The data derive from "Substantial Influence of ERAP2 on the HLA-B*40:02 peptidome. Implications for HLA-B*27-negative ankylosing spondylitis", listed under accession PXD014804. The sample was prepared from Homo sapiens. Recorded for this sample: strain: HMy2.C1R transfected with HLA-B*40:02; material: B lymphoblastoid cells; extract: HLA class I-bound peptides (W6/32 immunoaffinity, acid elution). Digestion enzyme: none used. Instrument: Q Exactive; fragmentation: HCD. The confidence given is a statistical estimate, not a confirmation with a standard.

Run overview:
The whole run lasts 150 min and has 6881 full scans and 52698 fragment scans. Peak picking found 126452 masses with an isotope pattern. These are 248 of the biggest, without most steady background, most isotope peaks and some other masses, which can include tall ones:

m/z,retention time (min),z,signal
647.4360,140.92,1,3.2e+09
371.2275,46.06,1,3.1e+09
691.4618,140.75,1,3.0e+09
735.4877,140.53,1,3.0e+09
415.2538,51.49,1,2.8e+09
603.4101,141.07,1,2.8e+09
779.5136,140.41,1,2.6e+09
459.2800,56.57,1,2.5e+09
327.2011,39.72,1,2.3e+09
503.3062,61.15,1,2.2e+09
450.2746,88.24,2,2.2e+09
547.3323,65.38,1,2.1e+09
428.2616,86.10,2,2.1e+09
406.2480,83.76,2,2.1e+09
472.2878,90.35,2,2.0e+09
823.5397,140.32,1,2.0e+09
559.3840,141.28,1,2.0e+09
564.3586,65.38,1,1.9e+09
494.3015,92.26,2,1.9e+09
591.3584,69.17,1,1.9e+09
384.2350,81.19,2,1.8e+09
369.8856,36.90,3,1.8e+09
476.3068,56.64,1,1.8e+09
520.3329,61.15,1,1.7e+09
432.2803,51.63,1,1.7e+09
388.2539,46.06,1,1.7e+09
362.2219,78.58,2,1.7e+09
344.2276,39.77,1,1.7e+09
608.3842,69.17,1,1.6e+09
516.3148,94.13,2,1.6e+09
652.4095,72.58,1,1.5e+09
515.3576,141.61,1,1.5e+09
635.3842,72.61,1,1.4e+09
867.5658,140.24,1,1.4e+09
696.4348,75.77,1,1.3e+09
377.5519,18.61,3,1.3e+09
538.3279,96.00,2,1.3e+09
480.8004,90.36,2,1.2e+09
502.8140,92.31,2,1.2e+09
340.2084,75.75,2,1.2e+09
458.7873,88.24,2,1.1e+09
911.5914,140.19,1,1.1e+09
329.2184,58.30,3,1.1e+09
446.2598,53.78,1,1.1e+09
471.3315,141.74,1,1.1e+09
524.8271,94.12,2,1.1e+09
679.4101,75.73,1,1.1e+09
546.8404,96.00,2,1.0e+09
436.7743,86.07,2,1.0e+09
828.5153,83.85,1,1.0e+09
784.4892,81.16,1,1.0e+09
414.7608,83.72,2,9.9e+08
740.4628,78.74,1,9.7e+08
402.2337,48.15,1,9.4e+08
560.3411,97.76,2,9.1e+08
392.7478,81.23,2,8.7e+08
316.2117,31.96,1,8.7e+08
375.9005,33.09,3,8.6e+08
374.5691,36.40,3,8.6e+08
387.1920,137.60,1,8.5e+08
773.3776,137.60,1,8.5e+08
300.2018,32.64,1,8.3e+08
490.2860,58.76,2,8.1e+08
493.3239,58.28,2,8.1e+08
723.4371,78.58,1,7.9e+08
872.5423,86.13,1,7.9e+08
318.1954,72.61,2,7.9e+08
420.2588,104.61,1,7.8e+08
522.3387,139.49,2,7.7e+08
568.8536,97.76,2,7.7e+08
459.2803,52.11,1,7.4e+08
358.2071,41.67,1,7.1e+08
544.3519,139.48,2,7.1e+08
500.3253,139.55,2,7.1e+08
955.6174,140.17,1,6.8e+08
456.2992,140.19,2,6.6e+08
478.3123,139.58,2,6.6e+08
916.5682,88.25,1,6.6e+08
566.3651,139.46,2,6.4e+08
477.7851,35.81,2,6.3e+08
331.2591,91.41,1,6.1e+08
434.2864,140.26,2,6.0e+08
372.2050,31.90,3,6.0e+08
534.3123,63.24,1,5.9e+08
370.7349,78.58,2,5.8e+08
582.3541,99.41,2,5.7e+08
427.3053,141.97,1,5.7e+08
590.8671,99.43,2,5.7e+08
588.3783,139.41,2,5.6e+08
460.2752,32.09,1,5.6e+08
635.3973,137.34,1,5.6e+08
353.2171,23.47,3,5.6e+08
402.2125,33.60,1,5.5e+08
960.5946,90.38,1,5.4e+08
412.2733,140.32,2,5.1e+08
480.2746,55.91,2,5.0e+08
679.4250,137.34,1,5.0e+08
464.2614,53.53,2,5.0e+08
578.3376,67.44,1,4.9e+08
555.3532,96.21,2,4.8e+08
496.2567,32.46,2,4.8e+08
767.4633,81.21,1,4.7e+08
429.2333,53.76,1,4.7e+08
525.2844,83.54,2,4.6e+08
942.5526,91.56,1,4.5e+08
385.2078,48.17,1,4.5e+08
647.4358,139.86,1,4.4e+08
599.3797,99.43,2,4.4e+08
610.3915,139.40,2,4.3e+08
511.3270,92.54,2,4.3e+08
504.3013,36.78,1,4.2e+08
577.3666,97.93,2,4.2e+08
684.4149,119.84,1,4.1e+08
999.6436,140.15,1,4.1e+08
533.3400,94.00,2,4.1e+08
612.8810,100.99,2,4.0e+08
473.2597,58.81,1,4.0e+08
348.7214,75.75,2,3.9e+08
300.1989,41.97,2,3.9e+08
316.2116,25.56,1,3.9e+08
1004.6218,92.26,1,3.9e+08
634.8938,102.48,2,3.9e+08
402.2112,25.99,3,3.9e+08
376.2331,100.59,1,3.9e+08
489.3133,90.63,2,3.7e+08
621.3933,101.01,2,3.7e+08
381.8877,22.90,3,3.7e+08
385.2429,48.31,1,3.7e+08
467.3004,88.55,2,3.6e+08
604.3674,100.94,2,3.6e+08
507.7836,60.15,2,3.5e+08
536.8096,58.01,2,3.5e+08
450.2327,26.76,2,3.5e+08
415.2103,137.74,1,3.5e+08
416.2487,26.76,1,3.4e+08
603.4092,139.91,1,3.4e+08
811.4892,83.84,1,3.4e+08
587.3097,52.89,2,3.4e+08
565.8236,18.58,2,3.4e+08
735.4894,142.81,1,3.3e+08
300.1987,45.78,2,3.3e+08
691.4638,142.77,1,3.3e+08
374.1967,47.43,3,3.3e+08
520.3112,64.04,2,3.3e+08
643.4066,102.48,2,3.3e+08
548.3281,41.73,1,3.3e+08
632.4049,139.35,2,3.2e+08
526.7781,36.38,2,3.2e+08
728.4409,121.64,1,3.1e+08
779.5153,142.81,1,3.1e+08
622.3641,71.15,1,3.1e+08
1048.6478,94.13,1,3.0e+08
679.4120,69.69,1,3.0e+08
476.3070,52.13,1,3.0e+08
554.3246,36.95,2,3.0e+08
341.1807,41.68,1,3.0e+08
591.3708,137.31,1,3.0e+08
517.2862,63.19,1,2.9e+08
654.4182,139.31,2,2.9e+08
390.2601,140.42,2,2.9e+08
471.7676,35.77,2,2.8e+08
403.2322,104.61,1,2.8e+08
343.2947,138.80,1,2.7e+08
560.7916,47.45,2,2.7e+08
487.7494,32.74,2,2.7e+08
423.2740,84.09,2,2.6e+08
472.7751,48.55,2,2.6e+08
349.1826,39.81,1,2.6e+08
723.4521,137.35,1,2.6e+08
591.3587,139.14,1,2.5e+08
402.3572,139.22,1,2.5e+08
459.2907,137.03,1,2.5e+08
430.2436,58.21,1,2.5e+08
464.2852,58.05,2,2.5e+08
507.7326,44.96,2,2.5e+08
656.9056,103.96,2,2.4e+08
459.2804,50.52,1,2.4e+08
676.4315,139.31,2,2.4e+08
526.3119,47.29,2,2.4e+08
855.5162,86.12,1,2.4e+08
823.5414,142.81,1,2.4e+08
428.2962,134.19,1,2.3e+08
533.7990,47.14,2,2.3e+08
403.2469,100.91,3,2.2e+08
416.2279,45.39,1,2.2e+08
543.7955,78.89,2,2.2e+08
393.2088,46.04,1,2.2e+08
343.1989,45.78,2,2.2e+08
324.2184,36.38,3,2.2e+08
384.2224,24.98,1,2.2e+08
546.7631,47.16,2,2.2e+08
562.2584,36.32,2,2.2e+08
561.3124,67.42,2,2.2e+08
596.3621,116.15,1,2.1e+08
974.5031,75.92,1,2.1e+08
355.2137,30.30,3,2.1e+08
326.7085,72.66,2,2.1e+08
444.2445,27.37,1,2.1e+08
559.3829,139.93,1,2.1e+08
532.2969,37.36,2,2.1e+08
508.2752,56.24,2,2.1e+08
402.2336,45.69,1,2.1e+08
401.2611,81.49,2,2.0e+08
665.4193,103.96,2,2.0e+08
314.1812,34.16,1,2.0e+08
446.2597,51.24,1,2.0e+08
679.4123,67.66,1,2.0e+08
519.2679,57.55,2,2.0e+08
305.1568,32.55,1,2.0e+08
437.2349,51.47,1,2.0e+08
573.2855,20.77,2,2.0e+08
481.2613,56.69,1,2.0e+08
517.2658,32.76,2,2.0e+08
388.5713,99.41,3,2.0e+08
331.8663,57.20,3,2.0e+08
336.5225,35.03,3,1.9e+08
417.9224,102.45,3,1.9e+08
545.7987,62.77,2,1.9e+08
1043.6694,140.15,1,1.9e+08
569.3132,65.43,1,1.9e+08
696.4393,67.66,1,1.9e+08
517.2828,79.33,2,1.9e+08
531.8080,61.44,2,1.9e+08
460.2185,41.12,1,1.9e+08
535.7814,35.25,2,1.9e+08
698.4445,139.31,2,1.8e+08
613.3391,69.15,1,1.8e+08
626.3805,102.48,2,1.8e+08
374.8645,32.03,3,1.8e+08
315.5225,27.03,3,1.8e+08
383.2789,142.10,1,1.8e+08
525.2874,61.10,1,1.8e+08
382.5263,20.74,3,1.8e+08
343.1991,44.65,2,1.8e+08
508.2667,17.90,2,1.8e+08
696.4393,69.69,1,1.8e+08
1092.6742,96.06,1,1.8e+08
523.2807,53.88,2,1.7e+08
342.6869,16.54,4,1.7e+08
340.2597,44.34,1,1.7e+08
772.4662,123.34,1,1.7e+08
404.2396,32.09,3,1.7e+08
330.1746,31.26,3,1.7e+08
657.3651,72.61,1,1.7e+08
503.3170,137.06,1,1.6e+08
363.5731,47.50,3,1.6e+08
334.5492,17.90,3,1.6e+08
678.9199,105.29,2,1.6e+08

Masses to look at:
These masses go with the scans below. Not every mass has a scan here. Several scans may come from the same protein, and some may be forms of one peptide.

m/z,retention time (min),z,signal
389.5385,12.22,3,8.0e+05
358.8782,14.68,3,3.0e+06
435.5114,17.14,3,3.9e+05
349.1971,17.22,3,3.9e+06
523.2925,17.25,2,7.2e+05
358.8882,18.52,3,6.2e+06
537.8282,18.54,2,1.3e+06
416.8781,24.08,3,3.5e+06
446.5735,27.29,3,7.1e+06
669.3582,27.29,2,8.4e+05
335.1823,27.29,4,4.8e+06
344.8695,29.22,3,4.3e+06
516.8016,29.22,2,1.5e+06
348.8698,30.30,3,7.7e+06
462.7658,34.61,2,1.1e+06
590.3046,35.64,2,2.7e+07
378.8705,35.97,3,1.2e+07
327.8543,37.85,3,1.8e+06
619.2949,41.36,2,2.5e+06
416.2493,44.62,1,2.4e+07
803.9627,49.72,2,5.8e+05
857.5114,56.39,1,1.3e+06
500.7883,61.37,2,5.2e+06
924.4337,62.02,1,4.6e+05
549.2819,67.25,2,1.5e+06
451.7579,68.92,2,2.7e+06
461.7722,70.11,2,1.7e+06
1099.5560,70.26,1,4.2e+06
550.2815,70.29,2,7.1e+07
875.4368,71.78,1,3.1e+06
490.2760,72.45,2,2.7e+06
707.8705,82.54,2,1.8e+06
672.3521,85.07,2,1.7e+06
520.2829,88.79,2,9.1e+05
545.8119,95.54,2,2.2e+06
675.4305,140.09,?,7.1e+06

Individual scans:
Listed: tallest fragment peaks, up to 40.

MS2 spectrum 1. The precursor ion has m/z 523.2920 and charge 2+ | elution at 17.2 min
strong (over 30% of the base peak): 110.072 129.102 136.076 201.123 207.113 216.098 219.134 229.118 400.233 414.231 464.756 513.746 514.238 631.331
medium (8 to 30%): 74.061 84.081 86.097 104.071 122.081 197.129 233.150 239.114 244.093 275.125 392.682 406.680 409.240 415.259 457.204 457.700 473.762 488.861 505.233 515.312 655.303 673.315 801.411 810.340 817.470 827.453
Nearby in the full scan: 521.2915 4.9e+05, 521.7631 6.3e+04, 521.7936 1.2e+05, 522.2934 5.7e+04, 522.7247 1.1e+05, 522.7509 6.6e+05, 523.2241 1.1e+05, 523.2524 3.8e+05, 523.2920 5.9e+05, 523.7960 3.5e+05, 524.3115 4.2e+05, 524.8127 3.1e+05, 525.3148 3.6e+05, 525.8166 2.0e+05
Peptide call: VEKHHPVTV
Estimated confidence: near certain, 99%
Assignments: 219.134 -> y2, 414.231 -> b7++, 110.072 -> Imm-H, 400.233 -> y7-H2O++, 464.756 -> b8++, 201.123 -> a2, 631.331 -> b5, 229.118 -> b2, 84.081 -> Imm-K-NH3, 415.259 -> y4, 827.453 -> b7, 473.762 -> y8++, 74.061 -> Imm-T, 409.240 -> y7++, 817.470 -> y7

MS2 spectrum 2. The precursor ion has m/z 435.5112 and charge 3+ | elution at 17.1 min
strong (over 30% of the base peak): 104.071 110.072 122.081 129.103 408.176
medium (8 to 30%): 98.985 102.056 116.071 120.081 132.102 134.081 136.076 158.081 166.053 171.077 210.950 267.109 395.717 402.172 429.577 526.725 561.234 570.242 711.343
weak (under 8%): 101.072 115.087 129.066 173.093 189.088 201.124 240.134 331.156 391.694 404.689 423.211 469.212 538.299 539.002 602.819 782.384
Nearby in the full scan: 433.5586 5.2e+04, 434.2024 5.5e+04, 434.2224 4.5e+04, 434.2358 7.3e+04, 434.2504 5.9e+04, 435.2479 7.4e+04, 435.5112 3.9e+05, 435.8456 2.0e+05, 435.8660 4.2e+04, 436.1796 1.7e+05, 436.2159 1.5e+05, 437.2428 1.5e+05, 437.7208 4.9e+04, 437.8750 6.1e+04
Peptide call: HEKEHFEDSM[Oxidation]
Estimated confidence: near certain, 99%
Assignments: 110.072 -> Imm-H, 526.725 -> b8++, 166.053 -> y1, 102.056 -> Imm-E, 570.242 -> b9++, 561.234 -> b9-H2O++, 120.081 -> Imm-F, 267.109 -> b2, 331.156 -> b5++, 404.689 -> b6++, 189.088 -> y2-CH4SO, 469.212 -> b7++

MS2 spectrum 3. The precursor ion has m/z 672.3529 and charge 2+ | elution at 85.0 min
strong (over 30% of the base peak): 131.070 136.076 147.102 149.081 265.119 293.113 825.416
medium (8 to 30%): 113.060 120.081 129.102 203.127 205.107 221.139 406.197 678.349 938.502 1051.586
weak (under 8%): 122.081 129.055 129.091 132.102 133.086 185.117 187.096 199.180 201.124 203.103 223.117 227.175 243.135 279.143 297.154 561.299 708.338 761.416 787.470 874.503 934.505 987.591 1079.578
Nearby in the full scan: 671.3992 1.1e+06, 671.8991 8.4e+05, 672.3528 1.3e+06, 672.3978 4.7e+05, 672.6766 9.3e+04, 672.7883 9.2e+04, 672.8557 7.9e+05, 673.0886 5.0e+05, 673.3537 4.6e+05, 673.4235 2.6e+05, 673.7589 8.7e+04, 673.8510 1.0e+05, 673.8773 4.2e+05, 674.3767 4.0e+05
Peptide call: YELLFKEGVM[Oxidation]V
Estimated confidence: near certain, 99%
Assignments: 293.113 -> b2, 265.119 -> y2, 136.076 -> Imm-Y, 825.416 -> y7, 406.197 -> b3, 1051.586 -> y9, 938.502 -> y8, 678.349 -> y6, 120.081 -> Imm-F, 761.416 -> y7-CH4SO, 199.180 -> internal-LL-CO, 201.124 -> y2-CH4SO, 987.591 -> y9-CH4SO, 243.135 -> internal-EL, 227.175 -> internal-LL, 1079.578 -> b9, 874.503 -> y8-CH4SO

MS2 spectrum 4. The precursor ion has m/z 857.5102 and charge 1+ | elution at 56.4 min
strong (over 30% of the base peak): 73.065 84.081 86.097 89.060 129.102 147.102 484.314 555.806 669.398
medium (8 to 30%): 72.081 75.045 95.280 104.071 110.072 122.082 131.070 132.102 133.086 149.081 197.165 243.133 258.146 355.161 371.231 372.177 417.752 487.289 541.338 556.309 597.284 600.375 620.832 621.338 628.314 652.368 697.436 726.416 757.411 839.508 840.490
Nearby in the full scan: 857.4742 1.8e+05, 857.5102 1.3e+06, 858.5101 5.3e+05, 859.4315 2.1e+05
Peptide call: KELLGQGL
Estimated confidence: likely, 65%
Alternatives: KELLGQGI - long shot, 35%
Assignments, taking the likeliest candidate: 484.314 -> b4, 84.081 -> Imm-K-NH3, 86.097 -> Imm-L/I, 669.398 -> b6, 600.375 -> y6, 652.368 -> b6-NH3, 371.231 -> b3, 840.490 -> prec-NH3, 487.289 -> y5, 541.338 -> b5, 839.508 -> prec-H2O, 132.102 -> y1, 258.146 -> b2, 726.416 -> b7

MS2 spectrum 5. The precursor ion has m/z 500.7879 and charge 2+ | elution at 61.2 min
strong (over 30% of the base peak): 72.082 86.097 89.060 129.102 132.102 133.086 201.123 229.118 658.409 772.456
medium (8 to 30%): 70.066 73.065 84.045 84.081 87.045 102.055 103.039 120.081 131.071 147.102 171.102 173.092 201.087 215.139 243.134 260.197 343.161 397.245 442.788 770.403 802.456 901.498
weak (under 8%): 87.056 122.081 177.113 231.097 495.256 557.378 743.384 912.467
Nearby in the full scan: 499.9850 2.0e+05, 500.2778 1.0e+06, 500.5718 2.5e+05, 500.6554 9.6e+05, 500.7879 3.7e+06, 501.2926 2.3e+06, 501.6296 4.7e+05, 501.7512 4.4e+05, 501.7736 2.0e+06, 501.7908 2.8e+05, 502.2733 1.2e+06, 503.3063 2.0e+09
Peptide call: VENPTSIKL
Estimated confidence: very likely, 95%
Assignments: 72.082 -> Imm-V, 86.097 -> Imm-L/I, 229.118 -> b2, 201.123 -> a2, 658.409 -> y6, 772.456 -> y7, 132.102 -> y1, 70.066 -> Imm-P, 102.055 -> Imm-E, 260.197 -> y2, 84.081 -> Imm-K-NH3, 901.498 -> y8, 343.161 -> b3, 84.045 -> Imm-E-H2O, 87.056 -> Imm-N

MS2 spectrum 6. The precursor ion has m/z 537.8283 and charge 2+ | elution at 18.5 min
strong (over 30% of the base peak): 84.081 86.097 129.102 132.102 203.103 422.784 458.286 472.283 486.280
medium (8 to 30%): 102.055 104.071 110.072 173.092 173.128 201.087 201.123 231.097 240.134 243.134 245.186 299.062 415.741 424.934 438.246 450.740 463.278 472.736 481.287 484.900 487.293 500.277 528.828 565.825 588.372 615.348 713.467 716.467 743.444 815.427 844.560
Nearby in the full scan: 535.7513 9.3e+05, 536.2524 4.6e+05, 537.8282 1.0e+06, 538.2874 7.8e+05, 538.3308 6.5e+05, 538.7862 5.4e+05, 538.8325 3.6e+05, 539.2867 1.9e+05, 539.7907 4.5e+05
Peptide call: TEKKQKSIL
Estimated confidence: near certain, 99%
Assignments: 472.283 -> b8++, 86.097 -> Imm-L/I, 422.784 -> y7++, 132.102 -> y1, 84.081 -> Imm-K-NH3, 203.103 -> a2, 528.828 -> prec-H2O++, 231.097 -> b2, 716.467 -> y6, 844.560 -> y7, 463.278 -> b8-H2O++, 201.123 -> internal-SI, 487.293 -> b4, 245.186 -> y2, 415.741 -> b7++, 615.348 -> b5, 173.128 -> internal-SI-CO, 102.055 -> Imm-E, 743.444 -> b6, 588.372 -> y5

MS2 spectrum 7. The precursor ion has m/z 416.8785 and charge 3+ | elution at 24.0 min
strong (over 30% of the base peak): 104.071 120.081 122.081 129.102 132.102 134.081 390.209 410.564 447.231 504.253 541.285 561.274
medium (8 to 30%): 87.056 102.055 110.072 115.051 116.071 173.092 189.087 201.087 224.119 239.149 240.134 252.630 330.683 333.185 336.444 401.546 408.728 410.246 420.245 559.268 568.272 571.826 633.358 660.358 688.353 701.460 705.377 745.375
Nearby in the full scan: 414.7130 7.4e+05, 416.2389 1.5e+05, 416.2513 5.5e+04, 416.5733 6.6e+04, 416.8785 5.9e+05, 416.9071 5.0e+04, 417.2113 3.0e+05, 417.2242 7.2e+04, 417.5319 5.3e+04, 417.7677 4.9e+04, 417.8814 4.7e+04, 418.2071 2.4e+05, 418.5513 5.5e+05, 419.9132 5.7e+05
Peptide call: unassigned

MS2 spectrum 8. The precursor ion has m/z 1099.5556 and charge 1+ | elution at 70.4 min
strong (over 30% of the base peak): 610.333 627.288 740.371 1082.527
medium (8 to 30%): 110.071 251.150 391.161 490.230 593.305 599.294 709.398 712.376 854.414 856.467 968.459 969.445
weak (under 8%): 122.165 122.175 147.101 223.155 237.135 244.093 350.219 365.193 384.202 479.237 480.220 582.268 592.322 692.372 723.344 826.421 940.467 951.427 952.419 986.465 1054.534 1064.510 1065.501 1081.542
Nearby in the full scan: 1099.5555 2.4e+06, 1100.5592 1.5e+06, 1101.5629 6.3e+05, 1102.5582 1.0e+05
Peptide call: NEFVHINNL
Estimated confidence: near certain, 99%
Assignments: 627.288 -> b5, 740.371 -> b6, 610.333 -> y5, 1082.527 -> prec-NH3, 599.294 -> a5, 391.161 -> b3, 854.414 -> b7, 110.071 -> Imm-H, 251.150 -> internal-HI, 712.376 -> a6, 490.230 -> b4, 968.459 -> b8, 593.305 -> y5-NH3, 709.398 -> y6, 856.467 -> y7, 1081.542 -> prec-H2O, 244.093 -> b2, 223.155 -> internal-HI-CO, 723.344 -> b6-NH3, 365.193 -> internal-HIN, 479.237 -> internal-HINN, 350.219 -> internal-VHI, 384.202 -> internal-FVH, 940.467 -> a8, 692.372 -> y6-NH3, 237.135 -> internal-VH, 951.427 -> b8-NH3, 826.421 -> a7

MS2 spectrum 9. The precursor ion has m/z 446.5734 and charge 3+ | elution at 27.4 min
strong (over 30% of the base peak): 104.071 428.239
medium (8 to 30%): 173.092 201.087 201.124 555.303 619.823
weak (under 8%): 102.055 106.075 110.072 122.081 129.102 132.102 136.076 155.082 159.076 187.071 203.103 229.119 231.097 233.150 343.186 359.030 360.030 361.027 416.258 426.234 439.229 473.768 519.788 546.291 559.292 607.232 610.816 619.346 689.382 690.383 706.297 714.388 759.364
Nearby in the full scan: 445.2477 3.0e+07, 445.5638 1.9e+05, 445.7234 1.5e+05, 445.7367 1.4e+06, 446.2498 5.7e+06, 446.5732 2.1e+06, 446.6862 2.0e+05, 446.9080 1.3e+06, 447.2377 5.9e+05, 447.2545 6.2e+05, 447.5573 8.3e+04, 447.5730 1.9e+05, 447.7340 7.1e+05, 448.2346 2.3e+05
Peptide call: VEYDGERKKTL
Estimated confidence: near certain, 99%
Assignments: 555.303 -> y9++, 619.823 -> y10++, 201.124 -> a2, 610.816 -> y10-H2O++, 132.102 -> y1, 229.119 -> b2, 102.055 -> Imm-E, 416.258 -> y7++, 136.076 -> Imm-Y, 233.150 -> y2, 473.768 -> y8++, 546.291 -> y9-H2O++

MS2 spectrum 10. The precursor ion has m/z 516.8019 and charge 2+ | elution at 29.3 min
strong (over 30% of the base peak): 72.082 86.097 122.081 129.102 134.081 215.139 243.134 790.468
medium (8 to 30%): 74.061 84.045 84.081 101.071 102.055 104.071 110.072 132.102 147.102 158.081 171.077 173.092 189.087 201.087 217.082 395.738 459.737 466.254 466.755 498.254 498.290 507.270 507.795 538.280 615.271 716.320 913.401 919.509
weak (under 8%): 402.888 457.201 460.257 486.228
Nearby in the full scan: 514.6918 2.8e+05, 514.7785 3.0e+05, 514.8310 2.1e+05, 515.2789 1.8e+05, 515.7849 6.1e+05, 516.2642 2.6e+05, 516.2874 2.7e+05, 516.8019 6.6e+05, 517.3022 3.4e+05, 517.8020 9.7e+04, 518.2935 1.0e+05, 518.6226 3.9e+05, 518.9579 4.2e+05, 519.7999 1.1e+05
Peptide call: IETSEVKKV
Estimated confidence: very likely, 90%
Assignments: 86.097 -> Imm-L/I, 243.134 -> b2, 215.139 -> a2, 790.468 -> y7, 72.082 -> Imm-V, 74.061 -> Imm-T, 102.055 -> Imm-E, 84.081 -> Imm-K-NH3, 84.045 -> Imm-E-H2O, 507.795 -> prec-H2O++, 919.509 -> y8, 395.738 -> y7++, 460.257 -> y8++

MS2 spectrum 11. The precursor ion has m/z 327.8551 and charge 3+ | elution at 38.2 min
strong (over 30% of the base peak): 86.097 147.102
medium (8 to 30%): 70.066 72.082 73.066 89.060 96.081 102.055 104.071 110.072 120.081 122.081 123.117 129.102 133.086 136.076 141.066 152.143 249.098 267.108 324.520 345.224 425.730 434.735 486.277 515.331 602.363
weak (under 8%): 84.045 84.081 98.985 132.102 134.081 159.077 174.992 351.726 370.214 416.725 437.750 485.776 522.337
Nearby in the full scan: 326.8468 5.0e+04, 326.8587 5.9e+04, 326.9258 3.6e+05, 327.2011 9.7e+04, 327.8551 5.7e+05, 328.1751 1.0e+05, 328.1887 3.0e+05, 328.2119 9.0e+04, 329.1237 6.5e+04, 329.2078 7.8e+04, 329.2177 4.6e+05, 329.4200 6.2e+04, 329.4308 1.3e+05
Peptide call: LEHSGIGRI
Estimated confidence: near certain, 99%
Assignments: 86.097 -> Imm-L/I, 345.224 -> y3, 602.363 -> y6, 425.730 -> b8++, 110.072 -> Imm-H, 434.735 -> y8++, 102.055 -> Imm-E, 515.331 -> y5, 84.045 -> Imm-E-H2O, 416.725 -> b8-H2O++, 132.102 -> y1, 370.214 -> y7++

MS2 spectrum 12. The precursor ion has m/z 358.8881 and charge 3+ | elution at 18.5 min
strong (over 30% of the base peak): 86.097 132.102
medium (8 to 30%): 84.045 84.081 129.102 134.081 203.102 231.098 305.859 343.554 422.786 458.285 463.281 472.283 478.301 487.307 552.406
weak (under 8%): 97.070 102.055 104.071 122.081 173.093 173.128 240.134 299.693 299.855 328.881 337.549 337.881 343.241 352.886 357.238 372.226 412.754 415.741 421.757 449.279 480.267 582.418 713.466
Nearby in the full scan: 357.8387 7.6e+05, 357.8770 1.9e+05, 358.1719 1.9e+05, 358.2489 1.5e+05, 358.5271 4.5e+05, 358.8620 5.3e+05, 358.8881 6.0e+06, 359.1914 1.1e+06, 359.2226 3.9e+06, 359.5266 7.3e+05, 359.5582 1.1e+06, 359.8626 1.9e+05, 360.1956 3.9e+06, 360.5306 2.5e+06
The same neutral mass as scan 6, at another charge and at about the same time. The peaks in common include scan 6's b2, b7++, b8++, y1 and y7++.
Peptide call: TEKKQKSIL
Estimated confidence: near certain, 99%
Assignments: 86.097 -> Imm-L/I, 132.102 -> y1, 472.283 -> b8++, 203.102 -> a2, 84.045 -> Imm-E-H2O, 84.081 -> Imm-K-NH3, 422.786 -> y7++, 478.301 -> y8-H2O++, 231.098 -> b2, 463.281 -> b8-H2O++, 487.307 -> y8++, 352.886 -> prec-H2O+++, 102.055 -> Imm-E, 415.741 -> b7++, 372.226 -> b6++

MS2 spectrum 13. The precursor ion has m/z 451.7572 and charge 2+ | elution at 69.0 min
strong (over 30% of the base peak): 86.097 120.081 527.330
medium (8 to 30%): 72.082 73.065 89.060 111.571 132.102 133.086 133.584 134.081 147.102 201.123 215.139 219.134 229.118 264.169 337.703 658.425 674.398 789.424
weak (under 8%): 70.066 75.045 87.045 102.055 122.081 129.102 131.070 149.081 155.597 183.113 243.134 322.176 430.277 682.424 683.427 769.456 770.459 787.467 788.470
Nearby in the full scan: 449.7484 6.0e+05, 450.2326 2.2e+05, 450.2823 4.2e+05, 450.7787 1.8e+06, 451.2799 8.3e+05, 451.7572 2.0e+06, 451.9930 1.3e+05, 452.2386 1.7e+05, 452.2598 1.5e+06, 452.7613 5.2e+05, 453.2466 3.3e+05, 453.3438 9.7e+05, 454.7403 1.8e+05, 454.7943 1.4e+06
Peptide call: IDFPARAI
Estimated confidence: near certain, 99%
Assignments: 86.097 -> Imm-L/I, 527.330 -> y5, 120.081 -> Imm-F, 674.398 -> y6, 229.118 -> b2, 789.424 -> y7, 264.169 -> y5++, 132.102 -> y1, 201.123 -> a2, 337.703 -> y6++, 430.277 -> y4, 70.066 -> Imm-P
Probably mixed in: LEARLVSL [z=2] - 219.134 -> y2, 243.134 -> b2, 658.425 -> y6, 682.424 -> b6, 769.456 -> b7, 787.467 -> y7

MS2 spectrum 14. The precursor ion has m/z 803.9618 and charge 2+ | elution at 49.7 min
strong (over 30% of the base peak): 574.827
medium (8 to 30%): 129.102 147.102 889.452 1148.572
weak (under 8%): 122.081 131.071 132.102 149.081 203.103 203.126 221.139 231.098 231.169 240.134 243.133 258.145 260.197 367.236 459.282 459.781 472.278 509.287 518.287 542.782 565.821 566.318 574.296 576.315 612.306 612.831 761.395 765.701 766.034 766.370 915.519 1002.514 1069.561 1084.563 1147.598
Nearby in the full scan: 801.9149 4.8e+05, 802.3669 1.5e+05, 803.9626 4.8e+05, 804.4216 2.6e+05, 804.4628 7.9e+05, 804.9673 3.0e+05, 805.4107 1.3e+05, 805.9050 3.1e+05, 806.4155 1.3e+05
Peptide call: no peptide assigned

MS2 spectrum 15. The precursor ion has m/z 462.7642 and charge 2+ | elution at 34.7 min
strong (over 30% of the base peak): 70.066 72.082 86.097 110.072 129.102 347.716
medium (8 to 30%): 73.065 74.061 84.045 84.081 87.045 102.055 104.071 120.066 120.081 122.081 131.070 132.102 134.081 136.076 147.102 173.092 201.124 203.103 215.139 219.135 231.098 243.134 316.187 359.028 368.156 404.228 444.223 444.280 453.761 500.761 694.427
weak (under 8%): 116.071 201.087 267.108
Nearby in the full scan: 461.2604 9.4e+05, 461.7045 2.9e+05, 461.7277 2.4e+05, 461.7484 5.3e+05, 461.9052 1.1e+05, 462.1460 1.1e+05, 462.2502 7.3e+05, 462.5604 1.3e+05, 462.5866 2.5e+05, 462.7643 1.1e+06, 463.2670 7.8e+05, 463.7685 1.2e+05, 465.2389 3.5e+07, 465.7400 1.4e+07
Peptide call: TEHIKPSL
Estimated confidence: very likely, 90%
Assignments: 86.097 -> Imm-L/I, 70.066 -> Imm-P, 347.716 -> y6++, 110.072 -> Imm-H, 453.761 -> prec-H2O++, 84.081 -> Imm-K-NH3, 74.061 -> a1, 203.103 -> a2, 132.102 -> y1, 316.187 -> y3, 102.055 -> Imm-E, 368.156 -> b3, 231.098 -> b2, 84.045 -> Imm-E-H2O, 219.135 -> y2, 694.427 -> y6, 444.280 -> y4, 201.124 -> y2-H2O, 267.108 -> internal-EH

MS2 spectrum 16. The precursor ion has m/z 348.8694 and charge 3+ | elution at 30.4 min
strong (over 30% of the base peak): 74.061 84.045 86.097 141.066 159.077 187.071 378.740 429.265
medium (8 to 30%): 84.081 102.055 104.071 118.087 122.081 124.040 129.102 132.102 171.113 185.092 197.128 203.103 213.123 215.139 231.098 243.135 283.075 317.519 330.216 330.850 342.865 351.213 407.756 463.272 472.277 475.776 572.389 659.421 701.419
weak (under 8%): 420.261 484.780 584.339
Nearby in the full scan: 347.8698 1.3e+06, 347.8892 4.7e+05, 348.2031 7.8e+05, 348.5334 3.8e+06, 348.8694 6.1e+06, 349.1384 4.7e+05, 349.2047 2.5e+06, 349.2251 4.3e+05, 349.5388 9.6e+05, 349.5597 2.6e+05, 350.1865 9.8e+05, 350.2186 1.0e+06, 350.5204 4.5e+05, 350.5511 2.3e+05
Peptide call: TEEKKLLSP
Estimated confidence: very likely, 85%
Assignments: 86.097 -> Imm-L/I, 84.045 -> Imm-E-H2O, 74.061 -> a1, 102.055 -> Imm-E, 463.272 -> y8-H2O++, 407.756 -> y7++, 84.081 -> Imm-K-NH3, 472.277 -> y8++, 203.103 -> y2, 231.098 -> b2, 185.092 -> y2-H2O, 342.865 -> prec-H2O+++

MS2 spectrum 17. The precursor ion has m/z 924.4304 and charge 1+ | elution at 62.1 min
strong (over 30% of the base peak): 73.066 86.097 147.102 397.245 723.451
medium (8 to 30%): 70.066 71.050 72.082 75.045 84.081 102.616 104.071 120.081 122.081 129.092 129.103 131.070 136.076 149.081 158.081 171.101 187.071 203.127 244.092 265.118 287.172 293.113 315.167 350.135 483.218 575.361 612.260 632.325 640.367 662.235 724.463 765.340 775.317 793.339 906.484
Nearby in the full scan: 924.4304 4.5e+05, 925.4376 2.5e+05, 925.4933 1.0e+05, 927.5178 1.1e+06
Peptide call: YEGEGSGLI
Estimated confidence: very likely, 90%
Assignments: 86.097 -> Imm-L/I, 293.113 -> b2, 136.076 -> Imm-Y, 775.317 -> b8-H2O, 793.339 -> b8, 765.340 -> a8, 315.167 -> internal-GSGL, 632.325 -> y7, 350.135 -> b3, 662.235 -> b7-H2O, 244.092 -> internal-GEG, 265.118 -> a2

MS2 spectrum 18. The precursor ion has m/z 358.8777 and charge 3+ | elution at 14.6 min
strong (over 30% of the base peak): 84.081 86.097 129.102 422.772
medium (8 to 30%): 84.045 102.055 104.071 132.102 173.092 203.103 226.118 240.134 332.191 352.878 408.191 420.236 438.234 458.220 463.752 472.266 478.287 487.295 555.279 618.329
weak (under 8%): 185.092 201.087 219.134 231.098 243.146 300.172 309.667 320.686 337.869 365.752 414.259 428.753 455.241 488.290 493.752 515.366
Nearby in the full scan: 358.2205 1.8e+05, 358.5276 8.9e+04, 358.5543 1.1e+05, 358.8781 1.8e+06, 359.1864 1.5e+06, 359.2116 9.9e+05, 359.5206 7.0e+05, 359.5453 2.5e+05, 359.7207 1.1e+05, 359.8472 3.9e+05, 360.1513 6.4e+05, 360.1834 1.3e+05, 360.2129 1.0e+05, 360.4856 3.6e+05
Peptide call: TENSKLRKV
Estimated confidence: very likely, 90%
Assignments: 86.097 -> Imm-L/I, 84.081 -> Imm-K-NH3, 422.772 -> y7++, 487.295 -> y8++, 478.287 -> y8-H2O++, 203.103 -> a2, 84.045 -> Imm-E-H2O, 102.055 -> Imm-E, 352.878 -> prec-H2O+++, 515.366 -> y4, 414.259 -> y7-NH3++, 231.098 -> b2, 365.752 -> y6++

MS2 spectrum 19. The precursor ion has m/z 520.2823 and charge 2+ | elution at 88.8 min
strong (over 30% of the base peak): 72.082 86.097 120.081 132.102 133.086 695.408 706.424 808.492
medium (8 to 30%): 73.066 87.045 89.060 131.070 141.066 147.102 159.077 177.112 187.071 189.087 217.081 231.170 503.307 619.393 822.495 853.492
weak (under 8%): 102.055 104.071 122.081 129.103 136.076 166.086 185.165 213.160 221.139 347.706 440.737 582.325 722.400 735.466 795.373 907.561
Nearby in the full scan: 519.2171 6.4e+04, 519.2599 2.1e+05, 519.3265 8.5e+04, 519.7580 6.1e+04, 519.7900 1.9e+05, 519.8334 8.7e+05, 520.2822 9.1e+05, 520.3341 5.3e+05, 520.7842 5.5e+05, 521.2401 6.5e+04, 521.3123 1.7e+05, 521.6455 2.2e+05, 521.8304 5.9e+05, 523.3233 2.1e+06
Peptide call: GEFSARFLL
Estimated confidence: near certain, 99%
Assignments: 86.097 -> Imm-L/I, 120.081 -> Imm-F, 132.102 -> y1, 706.424 -> y6, 853.492 -> y7, 159.077 -> a2, 187.071 -> b2, 619.393 -> y5, 102.055 -> Imm-E, 795.373 -> b7

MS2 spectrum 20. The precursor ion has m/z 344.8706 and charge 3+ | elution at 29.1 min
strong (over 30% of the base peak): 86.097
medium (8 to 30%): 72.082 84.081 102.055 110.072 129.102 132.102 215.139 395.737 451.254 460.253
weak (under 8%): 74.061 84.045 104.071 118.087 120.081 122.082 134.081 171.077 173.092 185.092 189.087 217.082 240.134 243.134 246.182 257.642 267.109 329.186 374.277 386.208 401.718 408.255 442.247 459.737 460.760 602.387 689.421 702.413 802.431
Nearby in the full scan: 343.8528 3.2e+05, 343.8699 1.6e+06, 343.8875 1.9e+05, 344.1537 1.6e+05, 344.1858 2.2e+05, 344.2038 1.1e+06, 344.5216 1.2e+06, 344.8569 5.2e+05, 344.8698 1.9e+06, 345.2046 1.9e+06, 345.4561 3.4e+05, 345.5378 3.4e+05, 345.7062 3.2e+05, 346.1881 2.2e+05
Peptide call: IETSEVKKV
Estimated confidence: near certain, 99%
Assignments: 86.097 -> Imm-L/I, 72.082 -> Imm-V, 451.254 -> y8-H2O++, 84.081 -> Imm-K-NH3, 395.737 -> y7++, 102.055 -> Imm-E, 215.139 -> a2, 189.087 -> internal-TS, 84.045 -> Imm-E-H2O, 243.134 -> b2, 689.421 -> y6, 217.082 -> internal-SE, 74.061 -> Imm-T, 118.087 -> y1, 246.182 -> y2, 374.277 -> y3, 171.077 -> internal-TS-H2O, 602.387 -> y5

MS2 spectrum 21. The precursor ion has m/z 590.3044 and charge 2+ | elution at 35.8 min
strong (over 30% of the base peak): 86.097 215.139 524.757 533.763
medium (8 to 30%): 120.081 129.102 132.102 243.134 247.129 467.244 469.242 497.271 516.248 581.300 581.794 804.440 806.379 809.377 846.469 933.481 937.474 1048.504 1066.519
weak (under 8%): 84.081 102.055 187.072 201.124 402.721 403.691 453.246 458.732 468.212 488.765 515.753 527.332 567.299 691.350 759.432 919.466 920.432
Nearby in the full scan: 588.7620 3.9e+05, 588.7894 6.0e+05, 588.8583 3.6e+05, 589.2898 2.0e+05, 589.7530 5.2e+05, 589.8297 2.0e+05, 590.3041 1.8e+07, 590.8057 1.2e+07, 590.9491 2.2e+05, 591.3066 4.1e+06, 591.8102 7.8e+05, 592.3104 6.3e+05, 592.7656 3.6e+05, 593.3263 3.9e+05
Peptide call: LEKRYNEDL
Estimated confidence: near certain, 99%
Assignments: 524.757 -> b8++, 86.097 -> Imm-L/I, 533.763 -> y8++, 215.139 -> a2, 937.474 -> y7, 469.242 -> y7++, 243.134 -> b2, 581.794 -> prec-NH3++, 467.244 -> b7++, 132.102 -> y1, 247.129 -> y2, 933.481 -> b7, 1048.504 -> b8, 1066.519 -> y8, 581.300 -> prec-H2O++, 516.248 -> b8-NH3++, 804.440 -> b6, 809.377 -> y6, 102.055 -> Imm-E, 458.732 -> b7-NH3++, 515.753 -> b8-H2O++, 527.332 -> b4, 402.721 -> b6++, 84.081 -> Imm-K-NH3, 919.466 -> y7-H2O

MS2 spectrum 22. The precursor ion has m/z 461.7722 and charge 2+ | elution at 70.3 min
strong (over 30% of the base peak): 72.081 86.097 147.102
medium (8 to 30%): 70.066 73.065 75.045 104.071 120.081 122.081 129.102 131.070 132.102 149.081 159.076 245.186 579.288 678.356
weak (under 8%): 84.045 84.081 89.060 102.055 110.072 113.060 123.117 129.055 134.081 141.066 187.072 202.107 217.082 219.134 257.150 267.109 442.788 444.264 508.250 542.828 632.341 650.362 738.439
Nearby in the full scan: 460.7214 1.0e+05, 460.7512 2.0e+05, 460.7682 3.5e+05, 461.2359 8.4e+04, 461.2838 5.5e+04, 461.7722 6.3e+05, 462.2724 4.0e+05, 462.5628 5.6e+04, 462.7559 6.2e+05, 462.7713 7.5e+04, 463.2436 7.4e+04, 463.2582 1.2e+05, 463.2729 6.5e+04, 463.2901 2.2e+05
Peptide call: HELQAVLL
Estimated confidence: very likely, 90%
Assignments: 86.097 -> Imm-L/I, 72.081 -> Imm-V, 132.102 -> y1, 579.288 -> b5, 678.356 -> b6, 245.186 -> y2, 102.055 -> Imm-E, 110.072 -> Imm-H, 508.250 -> b4, 84.045 -> Imm-E-H2O, 267.109 -> b2, 650.362 -> a6

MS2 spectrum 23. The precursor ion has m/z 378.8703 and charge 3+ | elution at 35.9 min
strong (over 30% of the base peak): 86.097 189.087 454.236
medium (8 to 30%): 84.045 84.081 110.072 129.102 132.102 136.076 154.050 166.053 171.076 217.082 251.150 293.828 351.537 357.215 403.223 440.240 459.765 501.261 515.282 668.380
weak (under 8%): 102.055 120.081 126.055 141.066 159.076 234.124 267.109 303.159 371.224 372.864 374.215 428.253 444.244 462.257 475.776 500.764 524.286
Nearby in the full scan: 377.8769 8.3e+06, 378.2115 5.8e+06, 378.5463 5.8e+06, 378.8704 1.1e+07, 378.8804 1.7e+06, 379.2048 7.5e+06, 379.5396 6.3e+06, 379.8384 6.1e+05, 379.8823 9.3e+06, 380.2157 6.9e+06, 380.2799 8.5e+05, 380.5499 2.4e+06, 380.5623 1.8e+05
Peptide call: SEIHFKVKM[Oxidation]
Estimated confidence: near certain, 99%
Assignments: 86.097 -> Imm-L/I, 189.087 -> a2, 403.223 -> y6++, 110.072 -> Imm-H, 459.765 -> y7++, 668.380 -> y5, 84.081 -> Imm-K-NH3, 217.082 -> b2, 251.150 -> internal-IH, 515.282 -> y8-H2O++, 84.045 -> Imm-E-H2O, 166.053 -> y1, 120.081 -> Imm-F, 102.055 -> Imm-E, 524.286 -> y8++, 371.224 -> y6-CH4SO++, 372.864 -> prec-H2O+++

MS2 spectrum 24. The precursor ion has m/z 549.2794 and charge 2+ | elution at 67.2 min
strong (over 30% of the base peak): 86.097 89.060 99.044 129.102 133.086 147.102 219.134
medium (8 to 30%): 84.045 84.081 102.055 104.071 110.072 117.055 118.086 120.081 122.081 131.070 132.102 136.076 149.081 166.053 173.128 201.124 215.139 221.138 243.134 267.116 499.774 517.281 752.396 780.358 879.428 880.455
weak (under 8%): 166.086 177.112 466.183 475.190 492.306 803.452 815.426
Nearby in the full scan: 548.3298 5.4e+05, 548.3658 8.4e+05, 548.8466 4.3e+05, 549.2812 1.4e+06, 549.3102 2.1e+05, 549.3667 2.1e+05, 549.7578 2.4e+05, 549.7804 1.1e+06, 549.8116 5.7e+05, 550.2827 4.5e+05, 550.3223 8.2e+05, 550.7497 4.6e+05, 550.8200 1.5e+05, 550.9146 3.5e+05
Peptide call: M[Oxidation]FDEKLVTV
Estimated confidence: near certain, 99%
Assignments: 86.097 -> Imm-L/I, 219.134 -> y2, 118.086 -> y1, 120.081 -> Imm-F, 267.116 -> a2, 517.281 -> prec-CH4SO++, 84.081 -> Imm-K-NH3, 879.428 -> b7, 201.124 -> y2-H2O, 780.358 -> b6, 102.055 -> Imm-E, 84.045 -> Imm-E-H2O, 803.452 -> y7, 815.426 -> b7-CH4SO

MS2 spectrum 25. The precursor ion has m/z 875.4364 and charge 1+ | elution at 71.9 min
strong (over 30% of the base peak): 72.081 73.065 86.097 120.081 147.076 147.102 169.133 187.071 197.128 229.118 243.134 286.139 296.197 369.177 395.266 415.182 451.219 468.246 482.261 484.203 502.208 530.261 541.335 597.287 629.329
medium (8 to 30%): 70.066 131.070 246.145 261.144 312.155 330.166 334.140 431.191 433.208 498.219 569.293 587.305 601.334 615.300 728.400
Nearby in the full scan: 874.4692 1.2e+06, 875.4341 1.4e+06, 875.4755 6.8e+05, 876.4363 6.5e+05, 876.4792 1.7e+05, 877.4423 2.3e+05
Peptide call: GEVESIEL
Estimated confidence: likely, 65%
Alternatives: GLDESILE - long shot, 30%
Assignments, taking the likeliest candidate: 286.139 -> b3, 72.081 -> Imm-V, 597.287 -> b6-H2O, 243.134 -> y2-H2O, 86.097 -> Imm-L/I, 187.071 -> b2, 415.182 -> b4, 484.203 -> b5-H2O, 330.166 -> internal-ESI, 615.300 -> b6, 587.305 -> a6, 312.155 -> internal-ESI-H2O, 261.144 -> y2
Probably mixed in: GEFPVVVQ [z=1] - 147.076 -> y1, 246.145 -> y2, 334.140 -> b3, 431.191 -> b4, 530.261 -> b5, 541.335 -> y5, 629.329 -> b6, 728.400 -> b7

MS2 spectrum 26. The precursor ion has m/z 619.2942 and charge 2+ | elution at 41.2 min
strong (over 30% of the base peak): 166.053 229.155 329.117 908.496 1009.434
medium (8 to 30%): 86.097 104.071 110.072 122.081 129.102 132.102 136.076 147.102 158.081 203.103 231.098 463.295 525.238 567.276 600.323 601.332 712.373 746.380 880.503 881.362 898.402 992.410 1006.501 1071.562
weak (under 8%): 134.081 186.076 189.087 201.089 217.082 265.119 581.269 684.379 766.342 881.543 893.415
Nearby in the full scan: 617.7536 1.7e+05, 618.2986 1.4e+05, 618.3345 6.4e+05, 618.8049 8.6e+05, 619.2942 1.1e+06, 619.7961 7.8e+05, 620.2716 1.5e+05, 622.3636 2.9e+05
Peptide call: SENLHNADQPL
Estimated confidence: near certain, 99%
Assignments: 229.155 -> y2, 1009.434 -> b9, 86.097 -> Imm-L/I, 132.102 -> y1, 992.410 -> b9-NH3, 110.072 -> Imm-H, 217.082 -> b2, 581.269 -> b5, 189.087 -> a2, 766.342 -> b7

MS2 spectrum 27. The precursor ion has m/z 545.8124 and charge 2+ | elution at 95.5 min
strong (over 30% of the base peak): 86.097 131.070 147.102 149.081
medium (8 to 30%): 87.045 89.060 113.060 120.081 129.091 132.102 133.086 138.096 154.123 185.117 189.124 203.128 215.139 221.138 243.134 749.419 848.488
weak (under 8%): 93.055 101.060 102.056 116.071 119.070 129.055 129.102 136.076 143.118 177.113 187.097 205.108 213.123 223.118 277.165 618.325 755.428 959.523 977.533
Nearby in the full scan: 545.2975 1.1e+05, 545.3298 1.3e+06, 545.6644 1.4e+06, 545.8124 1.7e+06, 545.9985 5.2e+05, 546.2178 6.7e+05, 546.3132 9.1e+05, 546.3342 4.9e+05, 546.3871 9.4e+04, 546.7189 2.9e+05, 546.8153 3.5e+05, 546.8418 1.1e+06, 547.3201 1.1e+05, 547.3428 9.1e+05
Peptide call: LEVKIGDFGL
Estimated confidence: near certain, 99%
Assignments: 86.097 -> Imm-L/I, 243.134 -> b2, 215.139 -> a2, 848.488 -> y8, 132.102 -> y1, 120.081 -> Imm-F, 189.124 -> y2, 749.419 -> y7, 959.523 -> b9, 977.533 -> y9, 755.428 -> b7, 102.056 -> Imm-E

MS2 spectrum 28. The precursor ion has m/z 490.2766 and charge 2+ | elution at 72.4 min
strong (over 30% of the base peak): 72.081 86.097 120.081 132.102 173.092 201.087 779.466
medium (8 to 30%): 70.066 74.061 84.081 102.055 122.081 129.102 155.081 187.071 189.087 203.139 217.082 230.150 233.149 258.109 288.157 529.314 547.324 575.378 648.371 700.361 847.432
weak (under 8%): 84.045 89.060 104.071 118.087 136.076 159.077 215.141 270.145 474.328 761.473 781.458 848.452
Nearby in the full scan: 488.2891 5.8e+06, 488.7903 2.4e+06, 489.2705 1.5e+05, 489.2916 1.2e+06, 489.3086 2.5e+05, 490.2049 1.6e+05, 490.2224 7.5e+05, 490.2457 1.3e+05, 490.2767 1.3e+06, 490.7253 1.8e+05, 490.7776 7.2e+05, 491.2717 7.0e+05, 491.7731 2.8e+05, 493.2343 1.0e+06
Peptide call: AEGFTKLTL
Estimated confidence: near certain, 99%
Assignments: 86.097 -> Imm-L/I, 173.092 -> a2, 132.102 -> y1, 201.087 -> b2, 120.081 -> Imm-F, 779.466 -> y7, 102.055 -> Imm-E, 258.109 -> b3, 575.378 -> y5, 230.150 -> internal-TK, 187.071 -> internal-EG, 233.149 -> y2, 74.061 -> Imm-T, 84.081 -> Imm-K-NH3, 474.328 -> y4, 159.077 -> internal-EG-CO, 848.452 -> b8, 215.141 -> y2-H2O, 84.045 -> Imm-E-H2O

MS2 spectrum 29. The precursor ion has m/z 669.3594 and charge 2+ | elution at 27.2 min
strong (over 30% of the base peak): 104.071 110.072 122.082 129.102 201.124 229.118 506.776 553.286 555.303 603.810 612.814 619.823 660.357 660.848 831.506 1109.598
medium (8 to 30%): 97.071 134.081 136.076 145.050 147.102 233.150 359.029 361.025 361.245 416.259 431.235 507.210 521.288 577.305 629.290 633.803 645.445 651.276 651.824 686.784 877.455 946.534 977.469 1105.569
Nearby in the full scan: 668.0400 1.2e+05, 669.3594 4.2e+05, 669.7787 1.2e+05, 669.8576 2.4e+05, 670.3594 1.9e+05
The same neutral mass as scan 9, at another charge and at about the same time. The peaks in common include scan 9's b2, y2, y7++, y9++ and y10++.
Peptide call: VEYDGERKKTL
Estimated confidence: near certain, 99%
Assignments: 555.303 -> y9++, 229.118 -> b2, 553.286 -> b9++, 1109.598 -> y9, 201.124 -> a2, 660.357 -> prec-H2O++, 831.506 -> y7, 619.823 -> y10++, 603.810 -> b10++, 660.848 -> prec-NH3++, 946.534 -> y8, 136.076 -> Imm-Y, 233.150 -> y2, 416.259 -> y7++, 645.445 -> y5, 977.469 -> b8, 507.210 -> b4, 1105.569 -> b9, 361.245 -> y3

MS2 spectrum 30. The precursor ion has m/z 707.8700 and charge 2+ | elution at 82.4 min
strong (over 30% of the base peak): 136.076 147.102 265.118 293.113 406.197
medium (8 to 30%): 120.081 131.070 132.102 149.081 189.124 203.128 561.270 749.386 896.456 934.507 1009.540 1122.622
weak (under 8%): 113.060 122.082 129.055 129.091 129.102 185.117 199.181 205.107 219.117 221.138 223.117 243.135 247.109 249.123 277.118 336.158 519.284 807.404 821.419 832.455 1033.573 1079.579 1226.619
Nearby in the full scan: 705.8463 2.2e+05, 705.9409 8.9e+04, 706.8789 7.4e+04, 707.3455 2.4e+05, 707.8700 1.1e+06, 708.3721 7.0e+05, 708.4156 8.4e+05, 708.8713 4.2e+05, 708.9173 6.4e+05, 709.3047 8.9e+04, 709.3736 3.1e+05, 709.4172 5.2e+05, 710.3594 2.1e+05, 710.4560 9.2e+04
Compared with scan 3, this peptide measures about 71.03 Da heavier. Shared peaks include scan 3's b2, b3 and b9. Shifted by that mass: scan 3's y2 to 336.158 (y3 here), y6 to 749.386 (y7 here), y7 to 896.456 (y8 here), y8 to 1009.540 (y9 here), y9 to 1122.622 (y10 here).
Peptide call: YELLFKEGVM[Oxidation]VA
Estimated confidence: near certain, 99%
Assignments: 293.113 -> b2, 265.118 -> a2, 406.197 -> b3, 136.076 -> Imm-Y, 896.456 -> y8, 120.081 -> Imm-F, 1009.540 -> y9, 1122.622 -> y10, 189.124 -> y2, 749.386 -> y7, 519.284 -> b4, 1079.579 -> b9, 1226.619 -> b10, 243.135 -> internal-EL, 336.158 -> y3, 832.455 -> y8-CH4SO, 247.109 -> internal-VM[Oxidation], 219.117 -> internal-VM[Oxidation]-CO

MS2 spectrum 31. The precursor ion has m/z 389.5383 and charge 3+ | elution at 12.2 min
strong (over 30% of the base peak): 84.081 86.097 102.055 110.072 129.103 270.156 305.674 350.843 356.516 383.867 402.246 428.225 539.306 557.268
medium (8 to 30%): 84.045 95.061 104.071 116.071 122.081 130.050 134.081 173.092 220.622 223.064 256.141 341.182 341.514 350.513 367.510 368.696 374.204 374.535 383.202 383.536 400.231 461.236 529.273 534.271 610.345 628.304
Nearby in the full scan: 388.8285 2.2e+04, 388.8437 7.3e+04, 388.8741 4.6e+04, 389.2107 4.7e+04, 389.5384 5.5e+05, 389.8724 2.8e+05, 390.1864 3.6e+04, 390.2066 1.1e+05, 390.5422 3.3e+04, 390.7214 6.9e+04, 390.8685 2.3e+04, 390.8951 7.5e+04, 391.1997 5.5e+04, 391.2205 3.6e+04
Peptide call: REAAEAHRQV
Estimated confidence: near certain, 99%
Assignments: 557.268 -> b5, 110.072 -> Imm-H, 428.225 -> b4, 305.674 -> y5++, 102.055 -> Imm-E, 539.306 -> y4, 270.156 -> y4++, 402.246 -> y3, 383.867 -> prec-NH3+++, 84.045 -> Imm-E-H2O, 628.304 -> b6, 610.345 -> y5, 383.536 -> prec-H2O+++, 461.236 -> b8++, 529.273 -> a5, 400.231 -> a4

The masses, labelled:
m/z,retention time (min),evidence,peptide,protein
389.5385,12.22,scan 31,REAAEAHRQV,METAP2
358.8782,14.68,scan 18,TENSKLRKV,NAMPT
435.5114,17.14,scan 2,HEKEHFEDSM[Oxidation],POC5
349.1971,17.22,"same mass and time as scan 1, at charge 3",VEKHHPVTV,POC5
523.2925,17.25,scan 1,VEKHHPVTV,POC5
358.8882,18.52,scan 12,TEKKQKSIL,PSMA2
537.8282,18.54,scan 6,TEKKQKSIL,PSMA2
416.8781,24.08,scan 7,unlabelled,-
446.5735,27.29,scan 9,VEYDGERKKTL,PLK1
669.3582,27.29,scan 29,VEYDGERKKTL,PLK1
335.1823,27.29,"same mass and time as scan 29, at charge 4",VEYDGERKKTL,PLK1
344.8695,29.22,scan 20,IETSEVKKV,BPTF
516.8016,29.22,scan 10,IETSEVKKV,BPTF
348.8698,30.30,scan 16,TEEKKLLSP,-
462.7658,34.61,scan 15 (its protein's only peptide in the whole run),TEHIKPSL,HAUS6 (rests on one peptide)
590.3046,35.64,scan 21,LEKRYNEDL,PSMA2
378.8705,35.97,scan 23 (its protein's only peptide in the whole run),SEIHFKVKM[Oxidation],SUMO1 (or a close relative) (rests on one peptide)
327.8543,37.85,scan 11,LEHSGIGRI,MTOR
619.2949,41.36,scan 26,SENLHNADQPL,EIF3CL (or a close relative)
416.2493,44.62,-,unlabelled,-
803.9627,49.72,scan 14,unlabelled,-
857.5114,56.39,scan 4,KELLGQGL (I or L uncertain),EIF3CL (or a close relative)
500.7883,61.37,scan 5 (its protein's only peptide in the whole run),VENPTSIKL,HMGXB3 (rests on one peptide)
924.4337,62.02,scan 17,YEGEGSGLI,MT-ND6
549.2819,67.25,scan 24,M[Oxidation]FDEKLVTV,PPP6C
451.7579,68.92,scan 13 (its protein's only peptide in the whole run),IDFPARAI,FANCL (rests on one peptide)
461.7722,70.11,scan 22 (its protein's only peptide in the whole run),HELQAVLL,CDK5R1 (rests on one peptide)
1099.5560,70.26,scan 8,NEFVHINNL,PPP6C
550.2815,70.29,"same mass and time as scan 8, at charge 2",NEFVHINNL,PPP6C
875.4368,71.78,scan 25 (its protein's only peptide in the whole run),GEVESIEL (uncertain),"HNRNPD, if the peptide is right (rests on one peptide)"
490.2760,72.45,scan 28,AEGFTKLTL,BABAM2
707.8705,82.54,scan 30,YELLFKEGVM[Oxidation]VA,RPS10
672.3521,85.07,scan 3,YELLFKEGVM[Oxidation]V,RPS10
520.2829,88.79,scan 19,GEFSARFLL,BABAM2
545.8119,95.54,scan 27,LEVKIGDFGL,PLK1
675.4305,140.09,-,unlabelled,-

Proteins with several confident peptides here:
- Scans 1 and 2: 2 peptides of Centrosomal protein POC5 (POC5, Q8NA72). These scans cover residues 342-351 and 520-528 of its 575 residues.
- Scans 3 and 30: 2 peptides of Small ribosomal subunit protein eS10 (RPS10, P46783). These scans cover residues 12-23 of its 165 residues.
- Scans 4 and 26: 2 peptides of Eukaryotic translation initiation factor 3 subunit C-like protein (EIF3CL, B5ME19). These scans cover residues 429-439 and 644-651 of its 914 residues. Each could also come from a close relative.
- Scans 6, 12 and 21: 2 peptides of Proteasome subunit alpha type-2 (PSMA2, P25787). These scans cover residues 48-56 and 174-182 of its 234 residues.
- Scans 8 and 24: 2 peptides of Serine/threonine-protein phosphatase 6 catalytic subunit (PPP6C, O00743). These scans cover residues 222-230 and 247-255 of its 305 residues.
- Scans 9, 27 and 29: 2 peptides of Serine/threonine-protein kinase PLK1 (PLK1, P53350). These scans cover residues 188-197 and 201-211 of its 603 residues.
- Scans 19 and 28: 2 peptides of BRISC and BRCA1-A complex member 2 (BABAM2, Q9NXR7). These scans cover residues 167-175 and 291-299 of its 383 residues.